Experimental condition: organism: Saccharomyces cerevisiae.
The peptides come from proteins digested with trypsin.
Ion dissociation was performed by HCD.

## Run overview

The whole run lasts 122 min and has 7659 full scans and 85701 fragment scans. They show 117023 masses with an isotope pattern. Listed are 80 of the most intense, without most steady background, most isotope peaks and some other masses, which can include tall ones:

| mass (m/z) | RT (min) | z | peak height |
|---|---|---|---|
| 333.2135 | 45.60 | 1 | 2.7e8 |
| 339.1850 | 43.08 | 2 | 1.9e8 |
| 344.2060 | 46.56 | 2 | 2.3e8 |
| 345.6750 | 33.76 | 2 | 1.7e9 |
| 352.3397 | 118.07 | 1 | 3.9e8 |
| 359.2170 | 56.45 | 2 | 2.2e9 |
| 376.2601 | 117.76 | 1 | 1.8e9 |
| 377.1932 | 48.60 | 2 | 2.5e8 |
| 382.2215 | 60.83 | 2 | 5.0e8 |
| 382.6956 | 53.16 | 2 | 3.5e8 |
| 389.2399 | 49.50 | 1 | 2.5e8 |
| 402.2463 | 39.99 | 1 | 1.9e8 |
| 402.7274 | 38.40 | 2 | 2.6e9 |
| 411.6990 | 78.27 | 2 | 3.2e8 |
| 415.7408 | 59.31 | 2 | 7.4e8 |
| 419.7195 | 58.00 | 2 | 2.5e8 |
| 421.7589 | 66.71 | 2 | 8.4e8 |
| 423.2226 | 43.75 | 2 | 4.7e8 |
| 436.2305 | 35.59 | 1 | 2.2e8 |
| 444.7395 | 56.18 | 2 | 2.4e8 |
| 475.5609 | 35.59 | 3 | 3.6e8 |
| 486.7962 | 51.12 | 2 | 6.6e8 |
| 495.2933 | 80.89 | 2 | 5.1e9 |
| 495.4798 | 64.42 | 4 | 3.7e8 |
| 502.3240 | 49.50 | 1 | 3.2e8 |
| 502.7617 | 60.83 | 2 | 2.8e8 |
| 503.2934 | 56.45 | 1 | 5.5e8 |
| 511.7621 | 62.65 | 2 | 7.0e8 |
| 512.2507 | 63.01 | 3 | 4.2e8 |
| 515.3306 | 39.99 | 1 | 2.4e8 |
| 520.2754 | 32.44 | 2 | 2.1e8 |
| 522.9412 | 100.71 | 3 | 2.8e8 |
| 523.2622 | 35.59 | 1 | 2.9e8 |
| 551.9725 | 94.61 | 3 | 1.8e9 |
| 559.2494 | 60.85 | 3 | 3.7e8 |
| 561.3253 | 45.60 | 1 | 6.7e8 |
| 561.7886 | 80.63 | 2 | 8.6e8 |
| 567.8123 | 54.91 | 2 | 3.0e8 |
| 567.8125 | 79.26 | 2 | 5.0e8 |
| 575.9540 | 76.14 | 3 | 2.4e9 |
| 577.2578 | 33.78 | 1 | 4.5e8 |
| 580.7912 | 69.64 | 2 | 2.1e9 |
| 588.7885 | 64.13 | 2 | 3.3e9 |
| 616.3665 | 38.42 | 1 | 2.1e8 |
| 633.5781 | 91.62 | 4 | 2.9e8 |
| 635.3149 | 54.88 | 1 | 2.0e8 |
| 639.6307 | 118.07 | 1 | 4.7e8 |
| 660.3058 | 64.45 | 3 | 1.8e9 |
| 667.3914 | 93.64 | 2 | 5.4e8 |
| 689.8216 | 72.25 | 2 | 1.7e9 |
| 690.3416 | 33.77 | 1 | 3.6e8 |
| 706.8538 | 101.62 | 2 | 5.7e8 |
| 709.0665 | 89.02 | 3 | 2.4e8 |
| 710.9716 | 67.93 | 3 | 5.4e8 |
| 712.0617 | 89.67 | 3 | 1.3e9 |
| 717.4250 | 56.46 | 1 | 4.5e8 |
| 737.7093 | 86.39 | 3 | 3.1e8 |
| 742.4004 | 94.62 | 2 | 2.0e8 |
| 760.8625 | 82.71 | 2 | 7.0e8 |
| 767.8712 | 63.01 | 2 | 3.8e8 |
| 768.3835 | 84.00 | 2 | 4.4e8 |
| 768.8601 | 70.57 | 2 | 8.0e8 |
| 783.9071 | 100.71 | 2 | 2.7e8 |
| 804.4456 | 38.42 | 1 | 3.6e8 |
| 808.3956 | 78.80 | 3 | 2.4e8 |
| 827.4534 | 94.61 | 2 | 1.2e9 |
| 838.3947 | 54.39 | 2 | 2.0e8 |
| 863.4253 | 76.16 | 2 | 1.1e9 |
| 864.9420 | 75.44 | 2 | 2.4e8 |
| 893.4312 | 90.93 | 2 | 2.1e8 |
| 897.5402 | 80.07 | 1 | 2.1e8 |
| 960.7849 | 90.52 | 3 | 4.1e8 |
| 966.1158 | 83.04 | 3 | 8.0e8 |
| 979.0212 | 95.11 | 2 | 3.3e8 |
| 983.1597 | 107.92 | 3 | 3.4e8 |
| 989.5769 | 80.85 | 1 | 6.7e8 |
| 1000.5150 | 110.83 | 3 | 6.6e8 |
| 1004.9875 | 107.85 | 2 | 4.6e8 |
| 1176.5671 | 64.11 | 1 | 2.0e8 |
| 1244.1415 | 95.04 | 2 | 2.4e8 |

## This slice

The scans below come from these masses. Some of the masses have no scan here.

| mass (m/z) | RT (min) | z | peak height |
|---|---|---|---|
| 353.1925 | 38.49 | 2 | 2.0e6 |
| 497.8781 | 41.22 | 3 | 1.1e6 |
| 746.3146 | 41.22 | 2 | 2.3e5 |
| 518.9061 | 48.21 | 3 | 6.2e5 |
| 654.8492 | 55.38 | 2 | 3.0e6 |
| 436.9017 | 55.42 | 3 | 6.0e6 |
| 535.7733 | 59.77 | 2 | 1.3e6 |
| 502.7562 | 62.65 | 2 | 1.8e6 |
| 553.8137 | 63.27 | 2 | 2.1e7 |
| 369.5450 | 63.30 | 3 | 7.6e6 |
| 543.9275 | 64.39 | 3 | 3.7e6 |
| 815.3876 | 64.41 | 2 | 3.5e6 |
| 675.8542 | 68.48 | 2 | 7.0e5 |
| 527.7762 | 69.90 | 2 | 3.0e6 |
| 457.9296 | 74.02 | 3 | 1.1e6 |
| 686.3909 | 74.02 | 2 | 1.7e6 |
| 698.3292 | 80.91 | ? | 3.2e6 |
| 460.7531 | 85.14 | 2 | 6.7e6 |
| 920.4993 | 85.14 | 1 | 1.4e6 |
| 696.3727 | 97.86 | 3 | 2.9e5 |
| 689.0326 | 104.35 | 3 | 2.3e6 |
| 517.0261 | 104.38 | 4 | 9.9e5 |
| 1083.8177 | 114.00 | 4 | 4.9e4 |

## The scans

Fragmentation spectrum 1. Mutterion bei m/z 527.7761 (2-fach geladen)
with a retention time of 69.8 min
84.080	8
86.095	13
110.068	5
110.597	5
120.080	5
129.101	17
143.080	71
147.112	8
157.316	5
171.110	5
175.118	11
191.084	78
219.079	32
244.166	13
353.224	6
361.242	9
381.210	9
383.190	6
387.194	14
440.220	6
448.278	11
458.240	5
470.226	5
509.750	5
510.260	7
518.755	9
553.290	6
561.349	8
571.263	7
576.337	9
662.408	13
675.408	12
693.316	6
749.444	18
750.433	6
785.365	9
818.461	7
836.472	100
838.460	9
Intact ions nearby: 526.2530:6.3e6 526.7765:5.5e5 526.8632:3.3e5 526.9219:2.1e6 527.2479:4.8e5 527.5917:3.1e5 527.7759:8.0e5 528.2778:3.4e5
Explained peaks:
- 836.472: y_8
- 191.084: a_2
- 219.079: b_2
- 749.444: y_7
- 129.101: y_1-H2O
- 86.095: Imm-L/I
- 662.408: y_6
- 448.278: y_4
- 361.242: y_3
- 84.080: Imm-K-NH3
- 147.112: y_1
- 818.461: y_8-H2O
Top hit: SMSSTLSLTK (99%)

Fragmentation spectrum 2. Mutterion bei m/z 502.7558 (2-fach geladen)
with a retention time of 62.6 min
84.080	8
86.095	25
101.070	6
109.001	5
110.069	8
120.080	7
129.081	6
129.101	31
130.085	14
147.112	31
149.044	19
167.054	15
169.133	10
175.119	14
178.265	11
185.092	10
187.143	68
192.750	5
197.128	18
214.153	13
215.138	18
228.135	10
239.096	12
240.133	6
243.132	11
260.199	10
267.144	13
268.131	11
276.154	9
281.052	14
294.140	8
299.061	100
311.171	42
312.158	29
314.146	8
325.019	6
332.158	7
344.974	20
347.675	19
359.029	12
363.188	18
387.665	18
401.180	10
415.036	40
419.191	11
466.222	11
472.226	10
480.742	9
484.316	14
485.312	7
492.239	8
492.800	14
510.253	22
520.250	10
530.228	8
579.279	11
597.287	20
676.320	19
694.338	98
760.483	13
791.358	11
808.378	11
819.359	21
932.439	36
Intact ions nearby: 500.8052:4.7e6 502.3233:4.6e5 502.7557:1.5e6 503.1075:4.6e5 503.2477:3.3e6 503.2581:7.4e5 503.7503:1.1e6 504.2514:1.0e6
Explained peaks:
- 694.338: y_6
- 311.171: b_3
- 147.112: y_1
- 129.101: y_1-H2O
- 510.253: y_4
- 597.287: y_5
- 676.320: y_6-H2O
- 347.675: y_6^2
- 197.128: b_2
- 130.085: y_1-NH3
- 808.378: y_7
- 791.358: y_7-NH3
- 579.279: b_6-NH3
- 169.133: a_2
- 84.080: Imm-K-NH3
- 294.140: b_3-NH3
- 492.239: y_4-H2O
- 120.080: Imm-F
Top hit: PVNPSTFDK (99%)

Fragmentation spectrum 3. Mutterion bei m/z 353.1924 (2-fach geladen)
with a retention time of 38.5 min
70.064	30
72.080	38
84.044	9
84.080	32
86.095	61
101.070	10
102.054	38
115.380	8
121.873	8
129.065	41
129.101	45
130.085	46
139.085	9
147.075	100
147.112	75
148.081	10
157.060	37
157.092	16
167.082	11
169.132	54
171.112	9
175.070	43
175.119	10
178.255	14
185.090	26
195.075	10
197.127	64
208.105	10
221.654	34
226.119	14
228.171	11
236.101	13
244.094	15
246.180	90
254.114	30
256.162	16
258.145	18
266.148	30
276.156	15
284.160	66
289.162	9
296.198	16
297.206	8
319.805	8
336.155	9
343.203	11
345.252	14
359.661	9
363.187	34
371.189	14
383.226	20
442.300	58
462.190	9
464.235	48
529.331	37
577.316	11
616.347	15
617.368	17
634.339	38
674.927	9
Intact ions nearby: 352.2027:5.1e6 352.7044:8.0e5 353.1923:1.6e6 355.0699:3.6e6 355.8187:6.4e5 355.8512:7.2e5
Explained peaks:
- 147.112: y_1
- 86.095: Imm-L/I
- 464.235: y_4
- 130.085: y_1-NH3
- 129.101: y_1-H2O
- 129.065: b_2
- 102.054: Imm-E
- 634.339: y_6
- 363.187: y_3
- 84.080: Imm-K-NH3
- 258.145: y_2-H2O
- 276.156: y_2
- 577.316: y_5
- 343.203: b_4
- 101.070: a_2
- 289.162: y_5^2
- 84.044: Imm-E-H2O
Top hit: AGLTSEK (99%)

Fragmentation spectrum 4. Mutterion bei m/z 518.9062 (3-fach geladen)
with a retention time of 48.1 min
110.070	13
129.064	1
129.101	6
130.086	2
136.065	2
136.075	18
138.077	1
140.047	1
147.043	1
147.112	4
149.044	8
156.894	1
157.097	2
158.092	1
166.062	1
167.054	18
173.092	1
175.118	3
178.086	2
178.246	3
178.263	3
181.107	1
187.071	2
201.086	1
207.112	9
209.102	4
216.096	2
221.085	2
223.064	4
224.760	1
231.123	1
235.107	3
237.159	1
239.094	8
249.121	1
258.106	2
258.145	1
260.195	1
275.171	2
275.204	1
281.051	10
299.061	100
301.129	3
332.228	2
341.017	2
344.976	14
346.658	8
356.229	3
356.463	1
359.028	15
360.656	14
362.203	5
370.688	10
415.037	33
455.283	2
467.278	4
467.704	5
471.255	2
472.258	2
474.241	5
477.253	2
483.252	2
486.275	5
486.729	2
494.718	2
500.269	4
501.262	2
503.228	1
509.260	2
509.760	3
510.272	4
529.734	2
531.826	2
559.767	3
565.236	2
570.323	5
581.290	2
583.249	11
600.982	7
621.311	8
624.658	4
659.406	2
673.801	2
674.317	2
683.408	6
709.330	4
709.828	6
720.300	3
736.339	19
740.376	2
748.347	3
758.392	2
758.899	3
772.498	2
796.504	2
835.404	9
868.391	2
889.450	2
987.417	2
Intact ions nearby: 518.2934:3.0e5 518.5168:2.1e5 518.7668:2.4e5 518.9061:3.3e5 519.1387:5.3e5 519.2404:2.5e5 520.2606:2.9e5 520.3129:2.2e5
Explained peaks:
- 736.339: y_6
- 360.656: b_7^2
- 110.070: Imm-H
- 583.249: b_6
- 835.404: y_7
- 621.311: y_5
- 709.828: y_13^2 13C
- 474.241: y_4
- 467.704: b_9^2
- 709.330: y_13^2
- 209.102: b_2
- 720.300: b_7
- 175.118: y_1
- 673.801: y_12^2
- 565.236: b_6-H2O
- 486.729: y_8^2
- 181.107: a_2
- 158.092: y_1-NH3
Top hit: HAESTGHVDFGQNR (99%)

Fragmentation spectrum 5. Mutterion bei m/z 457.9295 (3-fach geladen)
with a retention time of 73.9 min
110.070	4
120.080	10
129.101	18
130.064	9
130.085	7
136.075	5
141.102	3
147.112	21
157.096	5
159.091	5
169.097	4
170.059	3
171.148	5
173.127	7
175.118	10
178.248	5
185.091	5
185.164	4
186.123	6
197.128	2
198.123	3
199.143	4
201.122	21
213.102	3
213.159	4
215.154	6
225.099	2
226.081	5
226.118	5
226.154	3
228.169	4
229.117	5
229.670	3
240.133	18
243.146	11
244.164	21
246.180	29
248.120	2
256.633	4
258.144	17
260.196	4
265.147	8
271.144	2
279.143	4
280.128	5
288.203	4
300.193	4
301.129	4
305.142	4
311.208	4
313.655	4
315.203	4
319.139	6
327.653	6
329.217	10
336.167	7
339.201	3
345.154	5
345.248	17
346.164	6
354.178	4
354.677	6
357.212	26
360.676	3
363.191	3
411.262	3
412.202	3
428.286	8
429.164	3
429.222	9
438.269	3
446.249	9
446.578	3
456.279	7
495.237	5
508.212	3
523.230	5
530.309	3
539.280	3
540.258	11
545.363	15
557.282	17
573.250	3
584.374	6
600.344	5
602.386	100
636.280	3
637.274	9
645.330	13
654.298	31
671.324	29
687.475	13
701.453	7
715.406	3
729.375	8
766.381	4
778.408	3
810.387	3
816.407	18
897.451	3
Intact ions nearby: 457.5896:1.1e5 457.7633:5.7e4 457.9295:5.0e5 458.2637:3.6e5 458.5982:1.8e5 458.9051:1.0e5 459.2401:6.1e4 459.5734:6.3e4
Explained peaks:
- 602.386: y_6
- 654.298: b_5-NH3
- 246.180: y_2
- 671.324: b_5
- 357.212: int. VGSL
- 201.122: int. SL
- 147.112: y_1
- 129.101: y_1-H2O
- 240.133: int. GSL-H2O
- 258.144: int. GSL
- 345.248: y_3
- 557.282: b_4
- 545.363: y_5
- 243.146: b_2
- 540.258: b_4-NH3
- 429.222: b_3
- 173.127: y_3^2
- 130.085: y_1-NH3
- 701.453: y_7
- 336.167: b_5^2
- 584.374: y_6-H2O
- 327.653: b_5-NH3^2
- 171.148: int. VV-CO
- 159.091: Imm-W
- 157.096: int. VG
- 226.118: b_2-NH3
- 213.159: int. LV
- 199.143: int. VV
- 301.129: int. NW
- 185.164: int. LV-CO
- 228.169: y_2-H2O
- 300.193: int. SLV
- 279.143: b_4^2
- 412.202: b_3-NH3
- 229.670: y_4^2
- 810.387: b_7-NH3
Top hit: KNWQNVGSLVVK (99%)

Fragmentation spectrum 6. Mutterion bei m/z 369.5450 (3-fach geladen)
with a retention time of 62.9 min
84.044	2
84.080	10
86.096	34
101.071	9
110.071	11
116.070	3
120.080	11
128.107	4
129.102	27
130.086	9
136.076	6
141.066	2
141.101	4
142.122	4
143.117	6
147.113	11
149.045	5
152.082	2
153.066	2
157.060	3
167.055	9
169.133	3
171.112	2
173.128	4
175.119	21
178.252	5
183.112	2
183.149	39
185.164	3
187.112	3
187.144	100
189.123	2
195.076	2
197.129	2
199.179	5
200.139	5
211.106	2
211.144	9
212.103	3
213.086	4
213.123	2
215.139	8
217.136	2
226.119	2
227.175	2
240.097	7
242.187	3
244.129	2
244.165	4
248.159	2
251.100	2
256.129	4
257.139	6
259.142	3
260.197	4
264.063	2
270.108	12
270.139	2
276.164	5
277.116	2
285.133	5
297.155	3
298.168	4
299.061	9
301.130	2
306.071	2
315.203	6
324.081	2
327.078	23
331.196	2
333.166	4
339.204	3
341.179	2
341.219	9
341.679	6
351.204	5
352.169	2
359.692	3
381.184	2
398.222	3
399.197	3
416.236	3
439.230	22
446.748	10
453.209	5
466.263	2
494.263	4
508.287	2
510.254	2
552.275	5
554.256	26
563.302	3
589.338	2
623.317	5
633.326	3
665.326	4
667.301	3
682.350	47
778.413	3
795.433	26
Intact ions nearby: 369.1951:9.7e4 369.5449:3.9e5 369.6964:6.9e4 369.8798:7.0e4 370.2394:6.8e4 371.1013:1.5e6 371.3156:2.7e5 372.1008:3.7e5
Explained peaks:
- 187.144: a_2
- 682.350: y_5
- 183.149: int. LP-CO
- 86.096: Imm-L/I
- 795.433: y_6
- 554.256: y_4
- 439.230: y_3
- 175.119: y_1
- 84.080: Imm-K-NH3
- 446.748: y_7^2
- 211.144: int. LP
- 215.139: b_2
- 136.076: Imm-Y
- 341.679: y_5^2
- 276.164: y_2
- 298.168: y_7^3
- 333.166: y_5-NH3^2
- 665.326: y_5-NH3
- 242.187: int. LK
- 398.222: y_6^2
- 416.236: b_7^2
- 778.413: y_6-NH3
- 259.142: y_2-NH3
- 244.129: int. KD
- 197.129: b_2-H2O
Top hit: TLPLKDYTR (99%)

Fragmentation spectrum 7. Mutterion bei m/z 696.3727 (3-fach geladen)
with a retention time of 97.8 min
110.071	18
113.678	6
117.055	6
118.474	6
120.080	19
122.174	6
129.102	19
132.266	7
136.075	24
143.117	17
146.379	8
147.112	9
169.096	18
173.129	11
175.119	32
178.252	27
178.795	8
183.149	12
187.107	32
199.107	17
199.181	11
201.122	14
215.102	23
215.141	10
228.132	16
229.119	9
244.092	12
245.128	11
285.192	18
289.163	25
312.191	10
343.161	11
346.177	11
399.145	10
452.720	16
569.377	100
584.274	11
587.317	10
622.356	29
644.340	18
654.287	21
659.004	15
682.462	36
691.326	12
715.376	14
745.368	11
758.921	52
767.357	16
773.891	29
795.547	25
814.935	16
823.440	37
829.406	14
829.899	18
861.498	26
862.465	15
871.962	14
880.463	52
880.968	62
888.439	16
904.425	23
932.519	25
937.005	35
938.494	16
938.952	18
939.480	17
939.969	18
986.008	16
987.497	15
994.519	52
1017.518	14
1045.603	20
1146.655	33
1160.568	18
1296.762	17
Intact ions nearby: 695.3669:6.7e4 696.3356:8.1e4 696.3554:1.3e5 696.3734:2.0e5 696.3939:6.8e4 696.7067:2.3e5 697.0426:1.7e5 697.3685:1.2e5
Explained peaks:
- 569.377: y_5
- 880.968: y_15^2 13C
- 758.921: y_13^2
- 994.519: y_17^2
- 880.463: y_15^2
- 823.440: y_14^2
- 682.462: y_6
- 937.005: y_16^2
- 175.119: y_1
- 187.107: a_2
- 795.547: y_7
- 136.075: Imm-Y
- 215.102: b_2
- 285.192: y_5^2
- 1296.762: y_11
- 814.935: y_14-NH3^2
- 986.008: y_17-NH3^2
- 343.161: int. DLN
Top hit: VDLNEGYEEDKLLPLALR (99%)

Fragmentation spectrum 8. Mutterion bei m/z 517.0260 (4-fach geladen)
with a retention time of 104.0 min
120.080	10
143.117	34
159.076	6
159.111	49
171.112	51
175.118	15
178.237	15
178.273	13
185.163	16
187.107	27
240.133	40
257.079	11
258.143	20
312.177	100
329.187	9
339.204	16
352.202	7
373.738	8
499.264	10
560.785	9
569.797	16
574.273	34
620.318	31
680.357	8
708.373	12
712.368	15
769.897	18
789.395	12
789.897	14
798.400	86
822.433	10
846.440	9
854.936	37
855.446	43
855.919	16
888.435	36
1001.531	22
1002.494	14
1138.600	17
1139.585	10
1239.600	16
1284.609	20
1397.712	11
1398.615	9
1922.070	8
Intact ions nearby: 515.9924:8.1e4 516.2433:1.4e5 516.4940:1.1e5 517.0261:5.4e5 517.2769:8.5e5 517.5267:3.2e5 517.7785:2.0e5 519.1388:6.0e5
Explained peaks:
- 312.177: y_2
- 798.400: y_14^2
- 171.112: b_2
- 159.111: int. SV-CO
- 240.133: b_3-H2O
- 854.936: y_15^2
- 888.435: y_7
- 574.273: y_4
- 143.117: a_2
- 620.318: y_10^2
- 187.107: int. SV
- 1001.531: y_8
- 258.143: b_3
- 769.897: y_13^2
- 569.797: y_9^2
- 339.204: b_4-H2O
- 1239.600: y_10
- 712.368: y_12^2
- 175.118: y_1
- 789.897: y_14-NH3^2
- 789.395: y_14-H2O^2
- 120.080: Imm-F
- 846.440: y_15-NH3^2
- 560.785: y_9-H2O^2
- 159.076: int. AS
Top hit: VASVIGDAITHINTVFDHR (99%)

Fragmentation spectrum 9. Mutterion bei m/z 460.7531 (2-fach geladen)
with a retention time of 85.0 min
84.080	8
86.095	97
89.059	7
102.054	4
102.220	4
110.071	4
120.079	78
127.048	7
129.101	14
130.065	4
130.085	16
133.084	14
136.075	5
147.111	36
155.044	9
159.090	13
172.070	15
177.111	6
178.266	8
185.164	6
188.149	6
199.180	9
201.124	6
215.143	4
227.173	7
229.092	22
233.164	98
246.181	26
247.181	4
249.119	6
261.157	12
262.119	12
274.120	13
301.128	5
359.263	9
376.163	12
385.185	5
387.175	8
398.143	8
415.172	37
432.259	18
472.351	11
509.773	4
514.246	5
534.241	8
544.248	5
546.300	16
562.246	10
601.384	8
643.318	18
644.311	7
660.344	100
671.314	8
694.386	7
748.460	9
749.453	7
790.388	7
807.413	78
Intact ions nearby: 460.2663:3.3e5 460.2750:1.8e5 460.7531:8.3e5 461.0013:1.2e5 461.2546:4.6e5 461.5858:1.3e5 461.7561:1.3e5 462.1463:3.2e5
Explained peaks:
- 660.344: y_5
- 233.164: a_2
- 86.095: Imm-L/I
- 807.413: y_6
- 120.079: Imm-F
- 415.172: int. NNW
- 147.111: y_1
- 246.181: y_2
- 229.092: int. NN
- 643.318: y_5-NH3
- 432.259: y_3
- 130.085: y_1-NH3
- 546.300: y_4
- 129.101: y_1-H2O
- 159.090: Imm-W
- 376.163: int. FNN
- 262.119: int. FN
- 261.157: b_2
- 84.080: Imm-K-NH3
- 790.388: y_6-NH3
- 301.128: int. NW
Top hit: LFNNWVK (99%)

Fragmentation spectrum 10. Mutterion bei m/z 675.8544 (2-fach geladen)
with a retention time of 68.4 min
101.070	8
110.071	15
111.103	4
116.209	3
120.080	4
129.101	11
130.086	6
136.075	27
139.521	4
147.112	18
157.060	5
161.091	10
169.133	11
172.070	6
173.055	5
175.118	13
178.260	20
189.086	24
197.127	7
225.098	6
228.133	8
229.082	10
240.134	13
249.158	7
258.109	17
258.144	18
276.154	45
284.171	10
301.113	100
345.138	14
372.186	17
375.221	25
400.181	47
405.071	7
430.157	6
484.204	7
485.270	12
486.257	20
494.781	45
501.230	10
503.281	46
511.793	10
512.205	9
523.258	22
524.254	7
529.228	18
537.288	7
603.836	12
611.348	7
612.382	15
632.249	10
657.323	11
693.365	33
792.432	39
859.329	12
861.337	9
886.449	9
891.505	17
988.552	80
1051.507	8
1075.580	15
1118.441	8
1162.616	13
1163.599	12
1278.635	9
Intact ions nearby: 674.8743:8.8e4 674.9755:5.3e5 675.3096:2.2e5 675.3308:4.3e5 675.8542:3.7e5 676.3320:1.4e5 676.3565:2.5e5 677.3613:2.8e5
Explained peaks:
- 988.552: y_8
- 494.781: y_8^2
- 792.432: y_6
- 693.365: y_5
- 189.086: b_2
- 523.258: y_4
- 258.109: b_3-H2O
- 891.505: y_7
- 1075.580: y_9
- 345.138: b_4-H2O
- 175.118: y_1
- 1162.616: y_10
- 161.091: a_2
- 120.080: Imm-F
Top hit: TSSSPVVK(ac)SFNR (90%)

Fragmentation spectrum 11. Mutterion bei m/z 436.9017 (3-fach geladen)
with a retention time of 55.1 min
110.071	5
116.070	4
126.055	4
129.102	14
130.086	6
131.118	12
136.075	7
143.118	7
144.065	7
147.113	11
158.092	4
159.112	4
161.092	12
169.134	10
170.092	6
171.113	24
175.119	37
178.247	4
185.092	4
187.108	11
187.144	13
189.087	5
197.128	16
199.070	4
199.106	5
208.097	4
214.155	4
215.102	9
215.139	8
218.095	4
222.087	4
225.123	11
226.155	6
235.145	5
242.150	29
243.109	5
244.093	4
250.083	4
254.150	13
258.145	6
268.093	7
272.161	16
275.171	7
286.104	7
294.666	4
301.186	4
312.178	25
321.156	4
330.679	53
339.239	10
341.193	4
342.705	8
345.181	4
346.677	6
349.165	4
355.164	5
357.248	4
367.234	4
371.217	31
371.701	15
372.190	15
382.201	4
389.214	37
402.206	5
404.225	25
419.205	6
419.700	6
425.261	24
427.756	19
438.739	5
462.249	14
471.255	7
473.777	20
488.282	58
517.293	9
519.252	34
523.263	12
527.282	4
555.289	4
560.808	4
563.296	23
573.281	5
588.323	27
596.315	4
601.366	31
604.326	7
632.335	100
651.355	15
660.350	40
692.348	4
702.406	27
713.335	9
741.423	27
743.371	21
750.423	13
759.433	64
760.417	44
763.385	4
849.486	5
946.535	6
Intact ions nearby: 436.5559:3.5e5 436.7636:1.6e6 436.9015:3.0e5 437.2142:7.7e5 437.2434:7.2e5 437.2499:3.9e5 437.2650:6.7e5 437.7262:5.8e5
Compared with scan 10, this peptide measures about 42.01 Da lighter. Shared peaks include that scan's b_2, y_1 and y_4. Moved by the same mass, divided by the ion's charge: scan 10's y_5 to 651.355, y_6 to 750.423, y_7 to 849.486, y_8^2 to 473.777.
Explained peaks:
- 175.119: y_1
- 473.777: y_8^2
- 651.355: y_5
- 750.423: y_6
- 523.263: y_4
- 161.092: a_2
- 517.293: y_9^2
- 604.326: y_11^2
- 419.205: y_3-NH3
- 189.087: b_2
- 849.486: y_7
- 560.808: y_10^2
- 158.092: y_1-NH3
Top hit: TSSSPVVKSFNR (90%)

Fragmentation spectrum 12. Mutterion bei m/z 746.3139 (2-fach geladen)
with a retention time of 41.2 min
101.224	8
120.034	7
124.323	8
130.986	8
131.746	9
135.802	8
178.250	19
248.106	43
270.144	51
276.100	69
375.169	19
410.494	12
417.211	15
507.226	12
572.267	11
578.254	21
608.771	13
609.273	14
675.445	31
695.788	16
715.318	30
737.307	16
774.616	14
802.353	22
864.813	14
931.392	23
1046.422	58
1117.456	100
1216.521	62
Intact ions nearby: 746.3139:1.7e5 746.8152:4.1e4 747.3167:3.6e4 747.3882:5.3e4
Explained peaks:
- 1117.456: y_10
- 276.100: b_2
- 1216.521: y_11
- 1046.422: y_9
- 248.106: a_2
- 715.318: y_6
- 931.392: y_8
- 802.353: y_7
- 578.254: y_5
- 375.169: b_3
- 737.307: prec-H2O^2
- 695.788: y_12^2
- 609.273: y_11^2 13C
- 608.771: y_11^2
- 507.226: y_4
Top hit: TC[+71.0371]VADESHAGC[+71.0371]EK (90%)

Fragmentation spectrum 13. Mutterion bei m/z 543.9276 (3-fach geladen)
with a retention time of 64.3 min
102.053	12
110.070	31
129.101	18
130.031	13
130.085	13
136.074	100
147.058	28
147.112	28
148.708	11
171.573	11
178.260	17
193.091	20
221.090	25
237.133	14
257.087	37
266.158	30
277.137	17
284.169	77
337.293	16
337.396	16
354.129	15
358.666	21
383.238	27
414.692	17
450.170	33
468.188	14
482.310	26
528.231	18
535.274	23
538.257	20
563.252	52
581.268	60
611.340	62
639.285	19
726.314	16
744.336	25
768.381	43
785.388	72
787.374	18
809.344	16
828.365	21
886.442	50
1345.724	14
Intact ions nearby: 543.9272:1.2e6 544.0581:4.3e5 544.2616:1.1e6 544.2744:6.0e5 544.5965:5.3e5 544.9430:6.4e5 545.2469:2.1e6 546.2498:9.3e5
Explained peaks:
- 136.074: Imm-Y
- 284.169: y_2
- 785.388: y_6
- 611.340: y_5
- 581.268: b_5
- 563.252: b_5-H2O
- 886.442: y_7
- 768.381: y_6-NH3
- 450.170: b_4-H2O
- 110.070: Imm-H
- 266.158: y_2-H2O
- 147.112: y_1
- 383.238: y_3
- 482.310: y_4
- 744.336: b_6
- 828.365: b_7-NH3
- 538.257: prec-NH3^3
- 129.101: y_1-H2O
- 726.314: b_6-H2O
- 237.133: int. VH
- 468.188: b_4
- 130.085: y_1-NH3
- 102.053: a_1
Top hit: ESHNLYTC[+71.0371]EVVHK (90%)

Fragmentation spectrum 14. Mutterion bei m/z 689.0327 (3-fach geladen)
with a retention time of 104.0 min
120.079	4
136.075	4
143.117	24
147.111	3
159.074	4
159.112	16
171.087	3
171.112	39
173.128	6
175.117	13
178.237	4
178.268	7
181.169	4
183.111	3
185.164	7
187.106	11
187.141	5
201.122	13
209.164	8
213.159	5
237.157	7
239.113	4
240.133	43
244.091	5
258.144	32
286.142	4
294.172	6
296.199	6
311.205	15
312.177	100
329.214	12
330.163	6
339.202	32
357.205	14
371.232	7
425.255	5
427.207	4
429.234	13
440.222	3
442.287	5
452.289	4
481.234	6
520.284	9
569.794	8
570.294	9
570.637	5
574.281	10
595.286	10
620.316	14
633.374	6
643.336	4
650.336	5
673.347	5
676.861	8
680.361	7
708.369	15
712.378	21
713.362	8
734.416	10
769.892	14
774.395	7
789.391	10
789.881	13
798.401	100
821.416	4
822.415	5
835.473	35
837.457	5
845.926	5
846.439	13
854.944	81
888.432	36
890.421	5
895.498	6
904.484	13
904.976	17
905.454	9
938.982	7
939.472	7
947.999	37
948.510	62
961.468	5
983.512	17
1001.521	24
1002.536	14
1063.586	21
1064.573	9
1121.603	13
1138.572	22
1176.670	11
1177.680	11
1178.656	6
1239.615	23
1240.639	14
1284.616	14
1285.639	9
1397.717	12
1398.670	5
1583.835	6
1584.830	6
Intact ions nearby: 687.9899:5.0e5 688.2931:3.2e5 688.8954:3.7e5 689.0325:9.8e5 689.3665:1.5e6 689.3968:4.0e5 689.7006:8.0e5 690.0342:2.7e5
The same neutral mass as scan 8, in a different charge state and at about the same time. Recurring here: scan 8's y_8, y_9^2, y_10, y_10^2, y_12^2, y_13^2, y_14^2 and y_15^2.
Explained peaks:
- 798.401: y_14^2
- 312.177: y_2
- 854.944: y_15^2
- 948.510: y_17^2 13C
- 240.133: b_3-H2O
- 171.112: b_2
- 947.999: y_17^2
- 888.432: y_7
- 339.202: b_4-H2O
- 258.144: b_3
- 143.117: a_2
- 1001.521: y_8
- 1239.615: y_10
- 1138.572: y_9
- 712.378: y_12^2
- 983.512: y_18^2
- 769.892: y_13^2
- 620.316: y_10^2
- 789.881: y_14-NH3^2
- 904.484: y_16^2
- 175.117: y_1
- 846.439: y_15-NH3^2
- 201.122: int. TV
- 1177.680: b_12
- 789.391: y_14-H2O^2
- 574.281: y_4
- 570.294: y_9^2 13C
- 1064.573: b_11
- 676.861: y_11^2
- 569.794: y_9^2
- 371.232: int. ASVI
- 774.395: y_6
- 939.472: y_17-NH3^2
- 185.164: int. VI-CO
- 938.982: y_17-H2O^2
- 173.128: int. TV-CO
- 673.347: y_5
- 845.926: y_15-H2O^2
- 213.159: int. VI
- 244.091: int. GDA
- 120.079: Imm-F
- 427.207: y_3
- 452.289: b_5-H2O
- 286.142: int. IGD
- 239.113: int. TH
Top hit: VASVIGDAITHINTVFDHR (99%)

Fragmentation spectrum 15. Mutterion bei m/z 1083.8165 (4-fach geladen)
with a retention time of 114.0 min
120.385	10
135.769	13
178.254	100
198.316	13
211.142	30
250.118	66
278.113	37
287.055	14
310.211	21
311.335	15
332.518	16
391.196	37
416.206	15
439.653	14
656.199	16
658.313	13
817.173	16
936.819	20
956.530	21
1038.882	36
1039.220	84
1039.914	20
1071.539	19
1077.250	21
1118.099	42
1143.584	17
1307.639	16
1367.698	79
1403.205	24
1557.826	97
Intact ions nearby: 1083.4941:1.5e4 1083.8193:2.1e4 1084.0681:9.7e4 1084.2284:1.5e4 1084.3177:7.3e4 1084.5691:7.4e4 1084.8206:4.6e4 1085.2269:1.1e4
Explained peaks:
- 1557.826: y_28^2
- 1039.220: y_28^3 13C
- 1367.698: y_24^2
- 250.118: a_2
- 278.113: b_2
- 391.196: b_3
- 1038.882: y_28^3
- 211.142: int. IP
- 1403.205: y_25^2
- 310.211: int. PLV
- 956.530: y_8
- 1071.539: y_9
Top hit: NYINDN(deam)GLSLIPLVAPSTTDERLELLSHIADSFVYVVSR (50%); else NYIN(deam)DNGLSLIPLVAPSTTDERLELLSHIADSFVYVVSR (5%)

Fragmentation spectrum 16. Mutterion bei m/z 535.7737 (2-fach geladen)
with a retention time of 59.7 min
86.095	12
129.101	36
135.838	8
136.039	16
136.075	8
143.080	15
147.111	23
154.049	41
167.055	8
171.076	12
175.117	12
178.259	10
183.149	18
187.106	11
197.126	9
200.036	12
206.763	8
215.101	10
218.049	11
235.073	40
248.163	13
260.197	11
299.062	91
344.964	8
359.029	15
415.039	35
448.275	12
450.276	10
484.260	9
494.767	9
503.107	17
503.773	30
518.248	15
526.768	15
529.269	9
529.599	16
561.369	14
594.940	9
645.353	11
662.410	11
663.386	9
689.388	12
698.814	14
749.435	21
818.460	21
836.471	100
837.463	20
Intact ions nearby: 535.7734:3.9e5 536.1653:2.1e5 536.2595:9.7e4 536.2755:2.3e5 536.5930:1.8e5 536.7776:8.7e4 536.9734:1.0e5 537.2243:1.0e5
Relative to scan 1, the neutral mass is about 16.00 Da heavier. The peaks in common include that scan's y_1, y_4, y_6, y_7 and y_8. Shifted by that mass: that scan's b_2 to 235.073.
Explained peaks:
- 836.471: y_8
- 235.073: b_2
- 129.101: y_1-H2O
- 503.773: prec-CH4SO^2
- 147.111: y_1
- 818.460: y_8-H2O
- 749.435: y_7
- 526.768: prec-H2O^2
- 561.369: y_5
- 248.163: y_2
- 448.275: y_4
- 86.095: Imm-L/I
- 171.076: b_2-CH4SO
- 662.410: y_6
Top hit: SM(ox)SSTLSLTK (99%)

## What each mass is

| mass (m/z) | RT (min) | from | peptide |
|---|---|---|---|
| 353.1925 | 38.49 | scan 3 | AGLTSEK |
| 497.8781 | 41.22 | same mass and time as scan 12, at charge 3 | TC[+71.0371]VADESHAGC[+71.0371]EK |
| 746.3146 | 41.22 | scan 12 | TC[+71.0371]VADESHAGC[+71.0371]EK |
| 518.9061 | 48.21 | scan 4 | HAESTGHVDFGQNR |
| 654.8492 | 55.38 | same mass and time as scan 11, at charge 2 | TSSSPVVKSFNR |
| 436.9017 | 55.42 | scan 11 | TSSSPVVKSFNR |
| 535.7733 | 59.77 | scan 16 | SM(ox)SSTLSLTK |
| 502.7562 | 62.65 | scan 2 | PVNPSTFDK |
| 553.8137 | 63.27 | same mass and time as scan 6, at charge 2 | TLPLKDYTR |
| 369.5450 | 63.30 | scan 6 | TLPLKDYTR |
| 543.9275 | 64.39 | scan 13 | ESHNLYTC[+71.0371]EVVHK |
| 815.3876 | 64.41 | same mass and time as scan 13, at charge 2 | ESHNLYTC[+71.0371]EVVHK |
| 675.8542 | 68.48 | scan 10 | TSSSPVVK(ac)SFNR |
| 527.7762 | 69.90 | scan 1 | SMSSTLSLTK |
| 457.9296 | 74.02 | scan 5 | KNWQNVGSLVVK |
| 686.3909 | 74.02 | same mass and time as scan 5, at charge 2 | KNWQNVGSLVVK |
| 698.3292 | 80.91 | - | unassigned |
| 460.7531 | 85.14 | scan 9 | LFNNWVK |
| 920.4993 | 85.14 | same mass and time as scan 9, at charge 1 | LFNNWVK |
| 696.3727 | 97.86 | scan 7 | VDLNEGYEEDKLLPLALR |
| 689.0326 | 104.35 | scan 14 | VASVIGDAITHINTVFDHR |
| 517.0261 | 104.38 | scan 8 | VASVIGDAITHINTVFDHR |
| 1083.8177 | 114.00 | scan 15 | NYINDN(deam)GLSLIPLVAPSTTDERLELLSHIADSFVYVVSR (uncertain) |